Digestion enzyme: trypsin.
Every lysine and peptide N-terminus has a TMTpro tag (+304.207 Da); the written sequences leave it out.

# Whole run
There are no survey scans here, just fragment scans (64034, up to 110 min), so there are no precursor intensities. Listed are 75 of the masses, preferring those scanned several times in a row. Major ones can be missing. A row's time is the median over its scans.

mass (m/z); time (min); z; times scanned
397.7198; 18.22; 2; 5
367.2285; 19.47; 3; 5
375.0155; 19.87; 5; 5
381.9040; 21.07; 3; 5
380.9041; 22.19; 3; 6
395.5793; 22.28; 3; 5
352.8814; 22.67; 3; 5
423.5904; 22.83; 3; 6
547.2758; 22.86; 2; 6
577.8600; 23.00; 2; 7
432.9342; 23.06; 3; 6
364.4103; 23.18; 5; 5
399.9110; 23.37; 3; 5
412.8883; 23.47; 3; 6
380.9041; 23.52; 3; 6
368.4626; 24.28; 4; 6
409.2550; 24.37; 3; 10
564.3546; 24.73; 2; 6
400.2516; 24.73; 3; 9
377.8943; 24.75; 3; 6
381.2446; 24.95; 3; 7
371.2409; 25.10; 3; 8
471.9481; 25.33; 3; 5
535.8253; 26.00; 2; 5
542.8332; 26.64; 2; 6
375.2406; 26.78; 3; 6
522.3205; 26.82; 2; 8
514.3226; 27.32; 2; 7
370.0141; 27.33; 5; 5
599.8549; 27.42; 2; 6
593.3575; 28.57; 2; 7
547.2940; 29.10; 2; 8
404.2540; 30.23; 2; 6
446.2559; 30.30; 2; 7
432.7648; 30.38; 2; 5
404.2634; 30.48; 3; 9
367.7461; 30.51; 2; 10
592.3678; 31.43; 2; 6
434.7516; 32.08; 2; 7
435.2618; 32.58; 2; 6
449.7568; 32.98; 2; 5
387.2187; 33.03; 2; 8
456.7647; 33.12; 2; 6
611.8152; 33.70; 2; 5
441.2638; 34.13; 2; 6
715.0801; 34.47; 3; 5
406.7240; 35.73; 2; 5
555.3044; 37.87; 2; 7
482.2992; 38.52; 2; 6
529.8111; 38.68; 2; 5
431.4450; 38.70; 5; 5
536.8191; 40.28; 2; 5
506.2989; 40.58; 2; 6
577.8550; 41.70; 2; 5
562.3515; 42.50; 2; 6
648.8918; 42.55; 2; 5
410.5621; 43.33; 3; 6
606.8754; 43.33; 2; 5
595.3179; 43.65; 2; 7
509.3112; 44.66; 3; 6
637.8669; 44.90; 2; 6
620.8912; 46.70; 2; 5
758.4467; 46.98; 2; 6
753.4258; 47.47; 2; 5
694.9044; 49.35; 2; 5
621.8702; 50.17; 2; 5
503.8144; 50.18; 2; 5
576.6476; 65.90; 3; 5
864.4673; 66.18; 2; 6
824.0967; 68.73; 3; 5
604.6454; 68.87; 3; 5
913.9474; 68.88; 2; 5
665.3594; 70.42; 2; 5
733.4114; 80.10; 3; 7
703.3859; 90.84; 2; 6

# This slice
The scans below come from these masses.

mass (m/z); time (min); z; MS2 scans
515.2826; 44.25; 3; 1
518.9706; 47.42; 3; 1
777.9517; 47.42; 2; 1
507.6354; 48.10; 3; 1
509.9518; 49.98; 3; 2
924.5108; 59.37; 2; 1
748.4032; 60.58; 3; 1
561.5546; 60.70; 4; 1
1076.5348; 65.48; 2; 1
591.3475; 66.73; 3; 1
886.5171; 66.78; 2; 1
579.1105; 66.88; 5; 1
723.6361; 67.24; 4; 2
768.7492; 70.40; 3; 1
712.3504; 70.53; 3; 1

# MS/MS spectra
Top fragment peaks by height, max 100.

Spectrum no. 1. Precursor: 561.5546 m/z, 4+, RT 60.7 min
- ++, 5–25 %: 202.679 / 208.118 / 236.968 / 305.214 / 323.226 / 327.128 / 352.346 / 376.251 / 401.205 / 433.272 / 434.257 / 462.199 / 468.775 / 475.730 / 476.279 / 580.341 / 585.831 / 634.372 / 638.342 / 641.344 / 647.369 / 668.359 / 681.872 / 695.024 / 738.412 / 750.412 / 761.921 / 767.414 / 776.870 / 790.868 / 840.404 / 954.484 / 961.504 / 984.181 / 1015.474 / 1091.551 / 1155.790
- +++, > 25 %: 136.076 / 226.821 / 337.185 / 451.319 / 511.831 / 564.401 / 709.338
Possible peptides:
#1 INDSYGHPGGDYVLK, probability 99%
Peak assignments: y1 (451.319), y2 (564.401), b3 (647.369), b6 (954.484), b7 (1091.551), b11 2+ (709.338), b12 2+ (790.868), b13 2+ (840.404), internal PGGD (327.128), immonium Y (136.076), cleaved tag (305.214)

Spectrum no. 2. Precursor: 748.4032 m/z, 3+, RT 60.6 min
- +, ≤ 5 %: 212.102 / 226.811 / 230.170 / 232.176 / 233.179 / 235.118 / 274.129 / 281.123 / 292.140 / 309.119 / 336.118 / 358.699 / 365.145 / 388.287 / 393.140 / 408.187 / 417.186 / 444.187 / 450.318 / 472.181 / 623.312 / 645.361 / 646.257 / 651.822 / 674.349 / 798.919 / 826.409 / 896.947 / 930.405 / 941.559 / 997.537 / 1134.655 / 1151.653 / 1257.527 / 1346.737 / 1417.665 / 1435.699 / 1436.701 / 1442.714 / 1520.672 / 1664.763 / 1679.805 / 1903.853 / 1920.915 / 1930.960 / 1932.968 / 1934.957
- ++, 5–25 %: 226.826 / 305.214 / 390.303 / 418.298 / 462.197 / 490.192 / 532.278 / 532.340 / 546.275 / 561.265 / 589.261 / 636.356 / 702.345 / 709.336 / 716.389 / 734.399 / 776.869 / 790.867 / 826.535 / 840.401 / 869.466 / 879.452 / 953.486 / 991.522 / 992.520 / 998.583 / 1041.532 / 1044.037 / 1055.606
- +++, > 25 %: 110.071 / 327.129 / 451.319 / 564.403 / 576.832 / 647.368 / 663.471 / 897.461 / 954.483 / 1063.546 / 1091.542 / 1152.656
The same neutral mass as scan 1, in a different charge state and at about the same time. The peaks in common include that scan's b3, b6, b7, b11 2+, b12 2+, b13 2+, y1 and y2.
Possible peptides:
#1 INDSYGHPGGDYVLK, probability 99%
Peak assignments: y1 (451.319), y2 (564.403), y3 (663.471), y4 (826.535), y5 (941.559), y6 (998.583), y7 (1055.606), y8 (1152.656), y8 2+ (576.832), y9 2+ (645.361), y10 (1346.737), y12 2+ (798.919), b1 (418.298), b2 (532.340), b3 (647.368), b4 (734.399), b5 (897.461), b6 (954.483), b7 (1091.542), b7 2+ (546.275), b9 2+ (623.312), b10 2+ (651.822), b11 (1417.665), b11 2+ (709.336), b12 2+ (790.867), b13 (1679.805), b13 2+ (840.401), b14 2+ (896.947), y8-H2O (1134.655), y9-H2O 2+ (636.356), b4-H2O (716.389), b5-H2O (879.452), a1 (390.303), a5 (869.466), a7 (1063.546), internal PGG (212.102), internal HP (235.118), internal GHP (292.140), internal PGGD (327.129), internal GDY (336.118), internal GGDY (393.140), internal PGGDY (490.192), internal PGGDYV (589.261), immonium H (110.071), cleaved tag (305.214)

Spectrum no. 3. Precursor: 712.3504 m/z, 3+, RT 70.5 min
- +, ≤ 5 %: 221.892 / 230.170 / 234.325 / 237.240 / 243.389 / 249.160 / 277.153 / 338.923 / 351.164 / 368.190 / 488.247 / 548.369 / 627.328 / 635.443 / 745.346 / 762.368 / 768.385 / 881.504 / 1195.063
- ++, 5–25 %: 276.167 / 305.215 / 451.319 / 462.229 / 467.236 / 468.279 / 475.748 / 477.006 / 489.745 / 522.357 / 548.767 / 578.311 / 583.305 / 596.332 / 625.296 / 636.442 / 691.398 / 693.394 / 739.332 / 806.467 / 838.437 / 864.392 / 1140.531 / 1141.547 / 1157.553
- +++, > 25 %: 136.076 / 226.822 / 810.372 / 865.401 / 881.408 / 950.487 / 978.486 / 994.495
Possible peptides:
#1 YDANN(-nh3)IYLAANYGETR, probability 70%
#2 none of these, probability 30%
Peak assignments: y2 (276.167), y4 (462.229), y5 (625.296), y6 (739.332), y7 (810.372), y8 (881.408), y9 (994.495), y10 (1157.553), b1 (468.279), b2 (583.305), b4 (768.385), b5 (865.401), b6 (978.486), b7 (1141.547), y8-NH3 (864.392), y10-NH3 (1140.531), a6 (950.487), internal IY-CO (249.160), internal IY (277.153), immonium Y (136.076), cleaved tag (305.215)

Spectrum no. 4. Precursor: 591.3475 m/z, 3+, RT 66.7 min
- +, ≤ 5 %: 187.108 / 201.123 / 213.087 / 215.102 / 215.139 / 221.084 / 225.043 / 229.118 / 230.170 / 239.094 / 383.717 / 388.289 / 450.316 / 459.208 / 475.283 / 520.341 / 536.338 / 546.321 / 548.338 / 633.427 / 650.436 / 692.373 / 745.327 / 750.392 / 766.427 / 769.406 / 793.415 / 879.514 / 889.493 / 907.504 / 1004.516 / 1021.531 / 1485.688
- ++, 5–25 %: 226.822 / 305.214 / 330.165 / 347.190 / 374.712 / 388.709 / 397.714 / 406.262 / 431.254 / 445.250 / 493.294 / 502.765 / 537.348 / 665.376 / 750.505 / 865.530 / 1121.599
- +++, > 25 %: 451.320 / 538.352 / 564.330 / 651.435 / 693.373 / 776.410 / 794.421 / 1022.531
Possible peptides:
#1 TSAETIDVLSK, probability 99%
Peak assignments: y1 (451.320), y2 (538.352), y3 (651.435), y4 (750.505), y5 (865.530), b1 (406.262), b2 (493.294), b3 (564.330), b4 (693.373), b5 (794.421), b6 (907.504), b7 (1022.531), b8 (1121.599), y2-H2O (520.341), y3-H2O (633.427), b2-H2O (475.283), b3-H2O (546.321), b5-H2O (776.410), b6-H2O (889.493), b7-H2O (1004.516), a3 (536.338), a4 (665.376), a5 (766.427), a6 (879.514), internal DV-CO (187.108), internal LS (201.123), internal DV (215.102), internal TI (215.139), internal ID (229.118), internal TID (330.165), internal ETID (459.208), cleaved tag (305.214)

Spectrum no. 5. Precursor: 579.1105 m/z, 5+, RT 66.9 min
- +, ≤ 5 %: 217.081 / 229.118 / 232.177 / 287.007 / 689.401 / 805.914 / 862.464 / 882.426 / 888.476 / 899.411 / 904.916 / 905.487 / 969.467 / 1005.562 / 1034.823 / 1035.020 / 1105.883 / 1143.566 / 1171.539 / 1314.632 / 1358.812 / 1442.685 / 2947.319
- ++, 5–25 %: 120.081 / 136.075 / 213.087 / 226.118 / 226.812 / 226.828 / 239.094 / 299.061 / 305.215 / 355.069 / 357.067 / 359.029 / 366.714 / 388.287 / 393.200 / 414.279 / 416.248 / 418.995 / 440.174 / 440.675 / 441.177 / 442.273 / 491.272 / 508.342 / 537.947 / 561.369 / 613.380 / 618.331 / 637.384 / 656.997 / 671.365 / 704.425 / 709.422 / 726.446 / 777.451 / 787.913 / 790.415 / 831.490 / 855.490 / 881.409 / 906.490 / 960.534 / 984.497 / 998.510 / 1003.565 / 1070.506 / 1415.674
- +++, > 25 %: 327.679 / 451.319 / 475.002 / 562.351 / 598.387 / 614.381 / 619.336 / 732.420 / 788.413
Possible peptides:
#1 HPDMLTSVRPN(deam)GLEDTPQFK, probability 95%
Peak assignments: y1 (451.319), y2 (598.387), y3 (726.446), b1 (442.273), b3 2+ (327.679), b4 2+ (393.200), b9 2+ (671.365), b12 2+ (805.914), b13 2+ (862.464), b15 2+ (984.497), b16 2+ (1035.020), y3-NH3 (709.422), a1 (414.279), immonium F (120.081), cleaved tag (305.215)

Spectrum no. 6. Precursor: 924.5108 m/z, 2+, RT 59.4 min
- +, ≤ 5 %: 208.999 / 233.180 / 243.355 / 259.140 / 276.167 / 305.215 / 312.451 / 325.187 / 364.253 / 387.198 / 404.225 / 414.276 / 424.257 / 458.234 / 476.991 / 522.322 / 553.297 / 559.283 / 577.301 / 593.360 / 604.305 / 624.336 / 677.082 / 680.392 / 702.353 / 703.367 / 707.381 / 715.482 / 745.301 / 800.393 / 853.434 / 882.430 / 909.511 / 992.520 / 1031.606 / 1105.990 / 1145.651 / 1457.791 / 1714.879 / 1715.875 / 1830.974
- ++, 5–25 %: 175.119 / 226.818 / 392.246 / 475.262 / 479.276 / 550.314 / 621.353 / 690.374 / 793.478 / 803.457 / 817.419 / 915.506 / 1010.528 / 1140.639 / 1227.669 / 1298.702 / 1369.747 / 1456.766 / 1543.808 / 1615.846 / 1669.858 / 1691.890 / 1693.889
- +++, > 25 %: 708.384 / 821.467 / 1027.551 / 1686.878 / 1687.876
Possible peptides:
#1 SSAASIPLNVEAQTR, probability 99%
Peak assignments: y1 (175.119), y2 (276.167), y3 (404.225), y4 (475.262), y5 (604.305), y6 (703.367), y7 (817.419), y9 (1027.551), y10 (1140.639), y11 (1227.669), y12 (1298.702), y13 (1369.747), y14 (1456.766), b1 (392.246), b2 (479.276), b3 (550.314), b4 (621.353), b5 (708.384), b6 (821.467), b8 (1031.606), b9 (1145.651), y2-NH3 (259.140), y3-NH3 (387.198), y4-NH3 (458.234), y7-NH3 (800.393), y9-NH3 (1010.528), b5-H2O (690.374), b6-H2O (803.457), a1 (364.253), a3 (522.322), a4 (593.360), a5 (680.392), a6 (793.478), parent-H2O 2+ (915.506), internal PLN (325.187), internal PLNV (424.257), internal PLNVE (553.297), internal PLNVEA (624.336), cleaved tag (305.215)

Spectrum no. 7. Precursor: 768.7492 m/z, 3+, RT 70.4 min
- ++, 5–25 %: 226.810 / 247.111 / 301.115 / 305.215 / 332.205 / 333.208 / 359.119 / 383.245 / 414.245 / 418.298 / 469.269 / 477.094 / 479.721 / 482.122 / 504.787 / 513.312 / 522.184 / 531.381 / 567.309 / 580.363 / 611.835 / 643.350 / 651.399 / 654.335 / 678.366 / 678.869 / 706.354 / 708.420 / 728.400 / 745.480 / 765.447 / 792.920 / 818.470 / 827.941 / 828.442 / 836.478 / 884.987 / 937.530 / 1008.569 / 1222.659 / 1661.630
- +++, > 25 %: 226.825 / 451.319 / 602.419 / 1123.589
Possible peptides:
#1 IIAYGDADVM(ox)VAGGAEK, probability 99%
Peak assignments: y1 (451.319), y2 (580.363), y3 (651.399), y4 (708.420), y5 (765.447), y6 (836.478), b1 (418.298), b2 (531.381), b3 (602.419), b6 (937.530), b7 (1008.569), b8 (1123.589), b9 (1222.659), y6-H2O (818.470), internal VM(ox) (247.111), internal GDAD (359.119), cleaved tag (305.215)

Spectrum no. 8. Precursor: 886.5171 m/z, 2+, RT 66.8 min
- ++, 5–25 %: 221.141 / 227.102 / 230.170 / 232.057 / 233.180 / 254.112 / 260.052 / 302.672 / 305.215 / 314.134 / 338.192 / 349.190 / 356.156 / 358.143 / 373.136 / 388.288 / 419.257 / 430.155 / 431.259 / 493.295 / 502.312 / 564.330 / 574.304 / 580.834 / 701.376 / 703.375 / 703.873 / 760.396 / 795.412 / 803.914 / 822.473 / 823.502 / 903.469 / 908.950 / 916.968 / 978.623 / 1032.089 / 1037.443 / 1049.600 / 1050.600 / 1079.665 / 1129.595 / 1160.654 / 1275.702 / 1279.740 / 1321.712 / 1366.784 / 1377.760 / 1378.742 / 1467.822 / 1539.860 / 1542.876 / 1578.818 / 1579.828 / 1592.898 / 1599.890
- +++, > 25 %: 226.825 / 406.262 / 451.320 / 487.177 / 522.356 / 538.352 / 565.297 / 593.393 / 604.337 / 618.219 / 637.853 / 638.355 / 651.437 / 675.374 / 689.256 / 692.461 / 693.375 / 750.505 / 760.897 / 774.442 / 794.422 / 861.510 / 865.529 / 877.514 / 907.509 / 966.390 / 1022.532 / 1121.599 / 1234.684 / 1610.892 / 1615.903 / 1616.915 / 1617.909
The same neutral mass as scan 4, in a different charge state and at about the same time. Shared peaks include that scan's b6, b7, b8, y1, y2, y3, y4 and y5.
Possible peptides:
#1 TSAETIDVLSK, probability 99%
Peak assignments: y1 (451.320), y2 (538.352), y3 (651.437), y4 (750.505), y5 (865.529), y6 (978.623), y7 (1079.665), y9 (1279.740), y10 (1366.784), b1 (406.262), b2 (493.295), b3 (564.330), b4 (693.375), b5 (794.422), b6 (907.509), b7 (1022.532), b8 (1121.599), b9 (1234.684), b10 (1321.712), parent-H2O 2+ (877.514), cleaved tag (305.215)

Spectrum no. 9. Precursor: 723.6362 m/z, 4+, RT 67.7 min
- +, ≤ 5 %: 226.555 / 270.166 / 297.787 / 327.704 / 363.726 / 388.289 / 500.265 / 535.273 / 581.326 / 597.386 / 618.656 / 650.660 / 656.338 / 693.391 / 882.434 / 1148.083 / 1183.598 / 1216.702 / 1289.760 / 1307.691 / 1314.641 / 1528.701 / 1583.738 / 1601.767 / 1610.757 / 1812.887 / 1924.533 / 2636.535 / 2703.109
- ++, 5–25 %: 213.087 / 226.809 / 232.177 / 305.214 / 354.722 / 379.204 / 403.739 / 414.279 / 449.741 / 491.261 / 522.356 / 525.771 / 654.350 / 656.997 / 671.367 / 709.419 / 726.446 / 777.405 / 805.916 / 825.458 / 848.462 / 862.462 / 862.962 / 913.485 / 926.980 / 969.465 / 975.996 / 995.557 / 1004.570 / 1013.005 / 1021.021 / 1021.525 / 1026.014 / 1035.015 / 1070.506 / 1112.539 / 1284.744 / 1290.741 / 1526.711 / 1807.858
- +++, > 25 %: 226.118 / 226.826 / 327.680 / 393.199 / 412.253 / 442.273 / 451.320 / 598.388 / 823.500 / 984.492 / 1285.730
The same neutral mass as scan 5, at another charge. Shared peaks include scan 5's b9 2+, b12 2+, b13 2+, b15 2+, b16 2+, y1, y2 and y3.
Possible peptides:
#1 HPDMLTSVRPN(deam)GLEDTPQFK, probability 95%
Peak assignments: y1 (451.320), y2 (598.388), y3 (726.446), y3 2+ (363.726), y4 (823.500), y4 2+ (412.253), b1 (442.273), b2 2+ (270.166), b3 (654.350), b3 2+ (327.680), b4 2+ (393.199), b5 2+ (449.741), b6 2+ (500.265), b9 2+ (671.367), b11 2+ (777.405), b12 2+ (805.916), b13 2+ (862.462), b14 2+ (926.980), b15 2+ (984.492), b16 2+ (1035.015), y3-NH3 (709.419), y4-NH3 2+ (403.739), b6-H2O 2+ (491.261), b16-H2O 2+ (1026.014), a1 (414.279), internal PD (213.087), internal PQ (226.118), cleaved tag (305.214), b13 2+ isotope (862.962)

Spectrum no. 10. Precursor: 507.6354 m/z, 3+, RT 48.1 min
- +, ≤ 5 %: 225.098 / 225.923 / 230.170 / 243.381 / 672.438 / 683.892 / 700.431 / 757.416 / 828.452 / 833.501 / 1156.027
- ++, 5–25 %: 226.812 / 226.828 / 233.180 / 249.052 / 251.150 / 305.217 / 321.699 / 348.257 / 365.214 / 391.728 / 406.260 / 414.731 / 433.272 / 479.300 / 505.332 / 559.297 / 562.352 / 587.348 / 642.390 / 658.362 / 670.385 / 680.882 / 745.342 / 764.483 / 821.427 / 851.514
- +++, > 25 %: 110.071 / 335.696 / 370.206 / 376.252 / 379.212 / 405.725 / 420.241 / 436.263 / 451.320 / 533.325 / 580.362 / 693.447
Possible peptides:
#1 DIHSAIEK, probability 99%
Peak assignments: y1 (451.320), y2 (580.362), y3 (693.447), y4 (764.483), y5 (851.514), b1 (420.241), b2 (533.325), b3 (670.385), b3 2+ (335.696), b4 (757.416), b4 2+ (379.212), b5 (828.452), b5 2+ (414.731), y2-H2O (562.352), y5-H2O (833.501), b4-H2O 2+ (370.206), b5-H2O 2+ (405.725), a2 (505.332), a3 (642.390), internal HS (225.098), internal IH (251.150), immonium H (110.071), cleaved tag (305.217)

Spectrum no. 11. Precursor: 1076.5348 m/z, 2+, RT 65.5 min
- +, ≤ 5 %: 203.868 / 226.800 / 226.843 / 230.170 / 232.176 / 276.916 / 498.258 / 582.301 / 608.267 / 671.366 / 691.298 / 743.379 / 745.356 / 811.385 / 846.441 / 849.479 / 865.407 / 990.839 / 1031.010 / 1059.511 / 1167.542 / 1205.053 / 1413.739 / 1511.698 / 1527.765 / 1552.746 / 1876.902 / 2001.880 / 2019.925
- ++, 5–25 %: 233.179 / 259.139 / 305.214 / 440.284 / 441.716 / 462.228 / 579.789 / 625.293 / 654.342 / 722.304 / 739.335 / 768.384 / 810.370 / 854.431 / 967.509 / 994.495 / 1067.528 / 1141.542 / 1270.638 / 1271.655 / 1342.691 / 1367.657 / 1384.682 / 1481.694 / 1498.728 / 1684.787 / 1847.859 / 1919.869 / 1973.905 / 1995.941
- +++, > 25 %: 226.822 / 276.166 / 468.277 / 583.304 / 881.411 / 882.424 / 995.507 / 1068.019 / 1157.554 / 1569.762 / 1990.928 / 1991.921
Possible peptides:
#1 YDANNIYLAANYGETR, probability 99%
Peak assignments: y2 (276.166), y4 (462.228), y5 (625.293), y6 (739.335), y7 (810.370), y8 (881.411), y9 (994.495), y10 (1157.554), y11 (1270.638), y12 (1384.682), y13 (1498.728), y14 (1569.762), y15 (1684.787), b1 (468.277), b2 (583.304), b3 (654.342), b4 (768.384), b5 (882.424), b6 (995.507), b8 (1271.655), b9 (1342.691), b10 (1413.739), b11 (1527.765), b14 (1876.902), y2-NH3 (259.139), y5-NH3 (608.267), y6-NH3 (722.304), y12-NH3 (1367.657), y13-NH3 (1481.694), y14-NH3 (1552.746), b5-NH3 (865.407), b7-NH3 (1141.542), a1 (440.284), a5 (854.431), a6 (967.509), parent-H2O 2+ (1067.528), parent-NH3 2+ (1068.019), cleaved tag (305.214)

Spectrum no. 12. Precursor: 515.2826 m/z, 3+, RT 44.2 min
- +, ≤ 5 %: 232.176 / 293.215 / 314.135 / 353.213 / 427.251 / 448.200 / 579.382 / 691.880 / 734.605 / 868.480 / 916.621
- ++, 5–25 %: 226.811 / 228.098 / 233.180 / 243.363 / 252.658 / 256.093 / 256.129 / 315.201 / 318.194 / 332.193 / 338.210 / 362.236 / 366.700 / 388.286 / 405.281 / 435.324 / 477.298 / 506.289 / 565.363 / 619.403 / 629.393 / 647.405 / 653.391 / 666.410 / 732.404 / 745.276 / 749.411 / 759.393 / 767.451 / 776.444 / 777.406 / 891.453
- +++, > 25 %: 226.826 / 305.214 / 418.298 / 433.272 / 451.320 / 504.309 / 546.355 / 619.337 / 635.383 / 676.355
Possible peptides:
#1 GAADGTNW(ox)K, probability 90%
Peak assignments: y1 (451.320), y2 (653.391), y4 (868.480), b1 (362.236), b2 (433.272), b3 (504.309), b4 (619.337), b5 (676.355), b6 (777.406), b7 (891.453), y2-H2O (635.383), b6-H2O (759.393), a2 (405.281), a6 (749.411), cleaved tag (305.214)

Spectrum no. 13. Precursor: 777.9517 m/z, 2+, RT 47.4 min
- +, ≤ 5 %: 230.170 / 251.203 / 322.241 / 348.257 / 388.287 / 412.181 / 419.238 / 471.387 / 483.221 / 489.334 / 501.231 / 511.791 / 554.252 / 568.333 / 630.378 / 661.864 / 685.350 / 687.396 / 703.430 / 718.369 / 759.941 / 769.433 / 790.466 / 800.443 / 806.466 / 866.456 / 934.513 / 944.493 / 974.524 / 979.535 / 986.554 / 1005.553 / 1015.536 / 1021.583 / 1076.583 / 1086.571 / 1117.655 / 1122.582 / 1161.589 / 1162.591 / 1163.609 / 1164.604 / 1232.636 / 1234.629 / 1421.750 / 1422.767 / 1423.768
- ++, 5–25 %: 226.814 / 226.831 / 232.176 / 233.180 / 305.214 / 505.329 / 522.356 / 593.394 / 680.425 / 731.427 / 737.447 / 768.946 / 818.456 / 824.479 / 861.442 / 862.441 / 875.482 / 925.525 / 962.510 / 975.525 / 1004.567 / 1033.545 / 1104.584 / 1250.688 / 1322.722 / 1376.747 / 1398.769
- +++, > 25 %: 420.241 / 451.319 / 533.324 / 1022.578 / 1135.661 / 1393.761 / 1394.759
Possible peptides:
#1 DLPTSGSAAK, probability 99%
Peak assignments: y1 (451.319), y2 (522.356), y3 (593.394), y4 (680.425), y5 (737.447), y6 (824.479), y7 (925.525), y8 (1022.578), y8 2+ (511.791), y9 (1135.661), y9 2+ (568.333), b1 (420.241), b2 (533.324), b3 (630.378), b4 (731.427), b5 (818.456), b6 (875.482), b7 (962.510), b8 (1033.545), b9 (1104.584), y6-H2O (806.466), y8-H2O (1004.567), y8-NH3 (1005.553), y9-H2O (1117.655), b5-H2O (800.443), b7-H2O (944.493), b8-H2O (1015.536), b9-H2O (1086.571), a2 (505.329), a4 (703.430), a5 (790.466), a7 (934.513), a9 (1076.583), parent-H2O 2+ (768.946), parent-NH3 2+ (769.433), internal PTSGSA (501.231), cleaved tag (305.214)

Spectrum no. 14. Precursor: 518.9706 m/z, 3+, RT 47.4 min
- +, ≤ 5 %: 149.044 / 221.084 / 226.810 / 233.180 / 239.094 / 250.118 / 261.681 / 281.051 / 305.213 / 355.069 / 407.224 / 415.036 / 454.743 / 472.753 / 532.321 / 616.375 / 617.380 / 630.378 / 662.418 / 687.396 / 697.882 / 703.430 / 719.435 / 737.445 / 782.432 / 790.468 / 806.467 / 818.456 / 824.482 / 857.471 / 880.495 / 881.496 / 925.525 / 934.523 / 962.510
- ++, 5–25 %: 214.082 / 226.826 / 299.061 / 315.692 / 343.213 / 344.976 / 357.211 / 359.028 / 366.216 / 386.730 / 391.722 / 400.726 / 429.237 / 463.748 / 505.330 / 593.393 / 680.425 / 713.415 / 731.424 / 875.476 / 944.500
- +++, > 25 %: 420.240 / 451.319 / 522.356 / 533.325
The same neutral mass as scan 13, at another charge and at about the same time. Recurring here: that scan's b7, y1, y2, y3, y4, y5, y6 and y7.
Possible peptides:
#1 DLPTSGSAAK, probability 99%
Peak assignments: y1 (451.319), y2 (522.356), y2 2+ (261.681), y3 (593.393), y4 (680.425), y5 (737.445), y6 (824.482), y7 (925.525), b1 (420.240), b2 (533.325), b3 (630.378), b4 (731.424), b5 (818.456), b6 (875.476), b7 (962.510), y4-H2O (662.418), y5-H2O (719.435), y6-H2O (806.467), b4-H2O (713.415), b6-H2O (857.471), b7-H2O (944.500), a2 (505.330), a4 (703.430), cleaved tag (305.213)

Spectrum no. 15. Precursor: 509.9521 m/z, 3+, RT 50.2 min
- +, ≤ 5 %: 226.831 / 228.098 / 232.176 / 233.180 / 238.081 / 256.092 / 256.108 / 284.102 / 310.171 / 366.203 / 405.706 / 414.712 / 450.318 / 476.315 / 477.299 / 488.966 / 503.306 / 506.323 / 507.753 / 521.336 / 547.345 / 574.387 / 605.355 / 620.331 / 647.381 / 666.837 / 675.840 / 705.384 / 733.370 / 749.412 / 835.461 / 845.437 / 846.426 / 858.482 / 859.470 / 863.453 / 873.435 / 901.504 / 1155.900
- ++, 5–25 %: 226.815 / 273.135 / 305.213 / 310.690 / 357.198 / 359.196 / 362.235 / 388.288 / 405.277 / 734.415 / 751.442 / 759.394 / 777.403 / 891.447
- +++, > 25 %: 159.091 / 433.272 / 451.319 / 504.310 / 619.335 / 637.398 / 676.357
Relative to scan 12, this peptide measures about 15.99 Da lighter. Recurring here: scan 12's b1, b2, b3, b4, b5, b6, b7 and y1. Moved by the same mass: that scan's y2 to 637.398.
Possible peptides:
#1 GAADGTNWK, probability 99%
Peak assignments: y1 (451.319), y2 (637.398), y3 (751.442), b1 (362.235), b2 (433.272), b3 (504.310), b4 (619.335), b5 (676.357), b6 (777.403), b7 (891.447), y2-NH3 2+ (310.690), y3-NH3 (734.415), y4-NH3 (835.461), b6-H2O (759.394), b7-H2O (873.435), a2 (405.277), a3 (476.315), a6 (749.412), a7 (863.453), immonium W (159.091), cleaved tag (305.213)

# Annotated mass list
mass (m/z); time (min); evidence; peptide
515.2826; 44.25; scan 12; GAADGTNW(ox)K
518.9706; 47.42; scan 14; DLPTSGSAAK
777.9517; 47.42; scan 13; DLPTSGSAAK
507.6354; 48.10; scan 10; DIHSAIEK
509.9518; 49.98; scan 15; GAADGTNWK
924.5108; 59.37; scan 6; SSAASIPLNVEAQTR
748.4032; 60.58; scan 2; INDSYGHPGGDYVLK
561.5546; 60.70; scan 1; INDSYGHPGGDYVLK
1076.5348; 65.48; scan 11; YDANNIYLAANYGETR
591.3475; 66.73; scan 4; TSAETIDVLSK
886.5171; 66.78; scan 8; TSAETIDVLSK
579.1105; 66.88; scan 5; HPDMLTSVRPN(deam)GLEDTPQFK
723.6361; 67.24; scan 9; HPDMLTSVRPN(deam)GLEDTPQFK
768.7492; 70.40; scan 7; IIAYGDADVM(ox)VAGGAEK
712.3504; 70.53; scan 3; YDANN(-nh3)IYLAANYGETR (uncertain)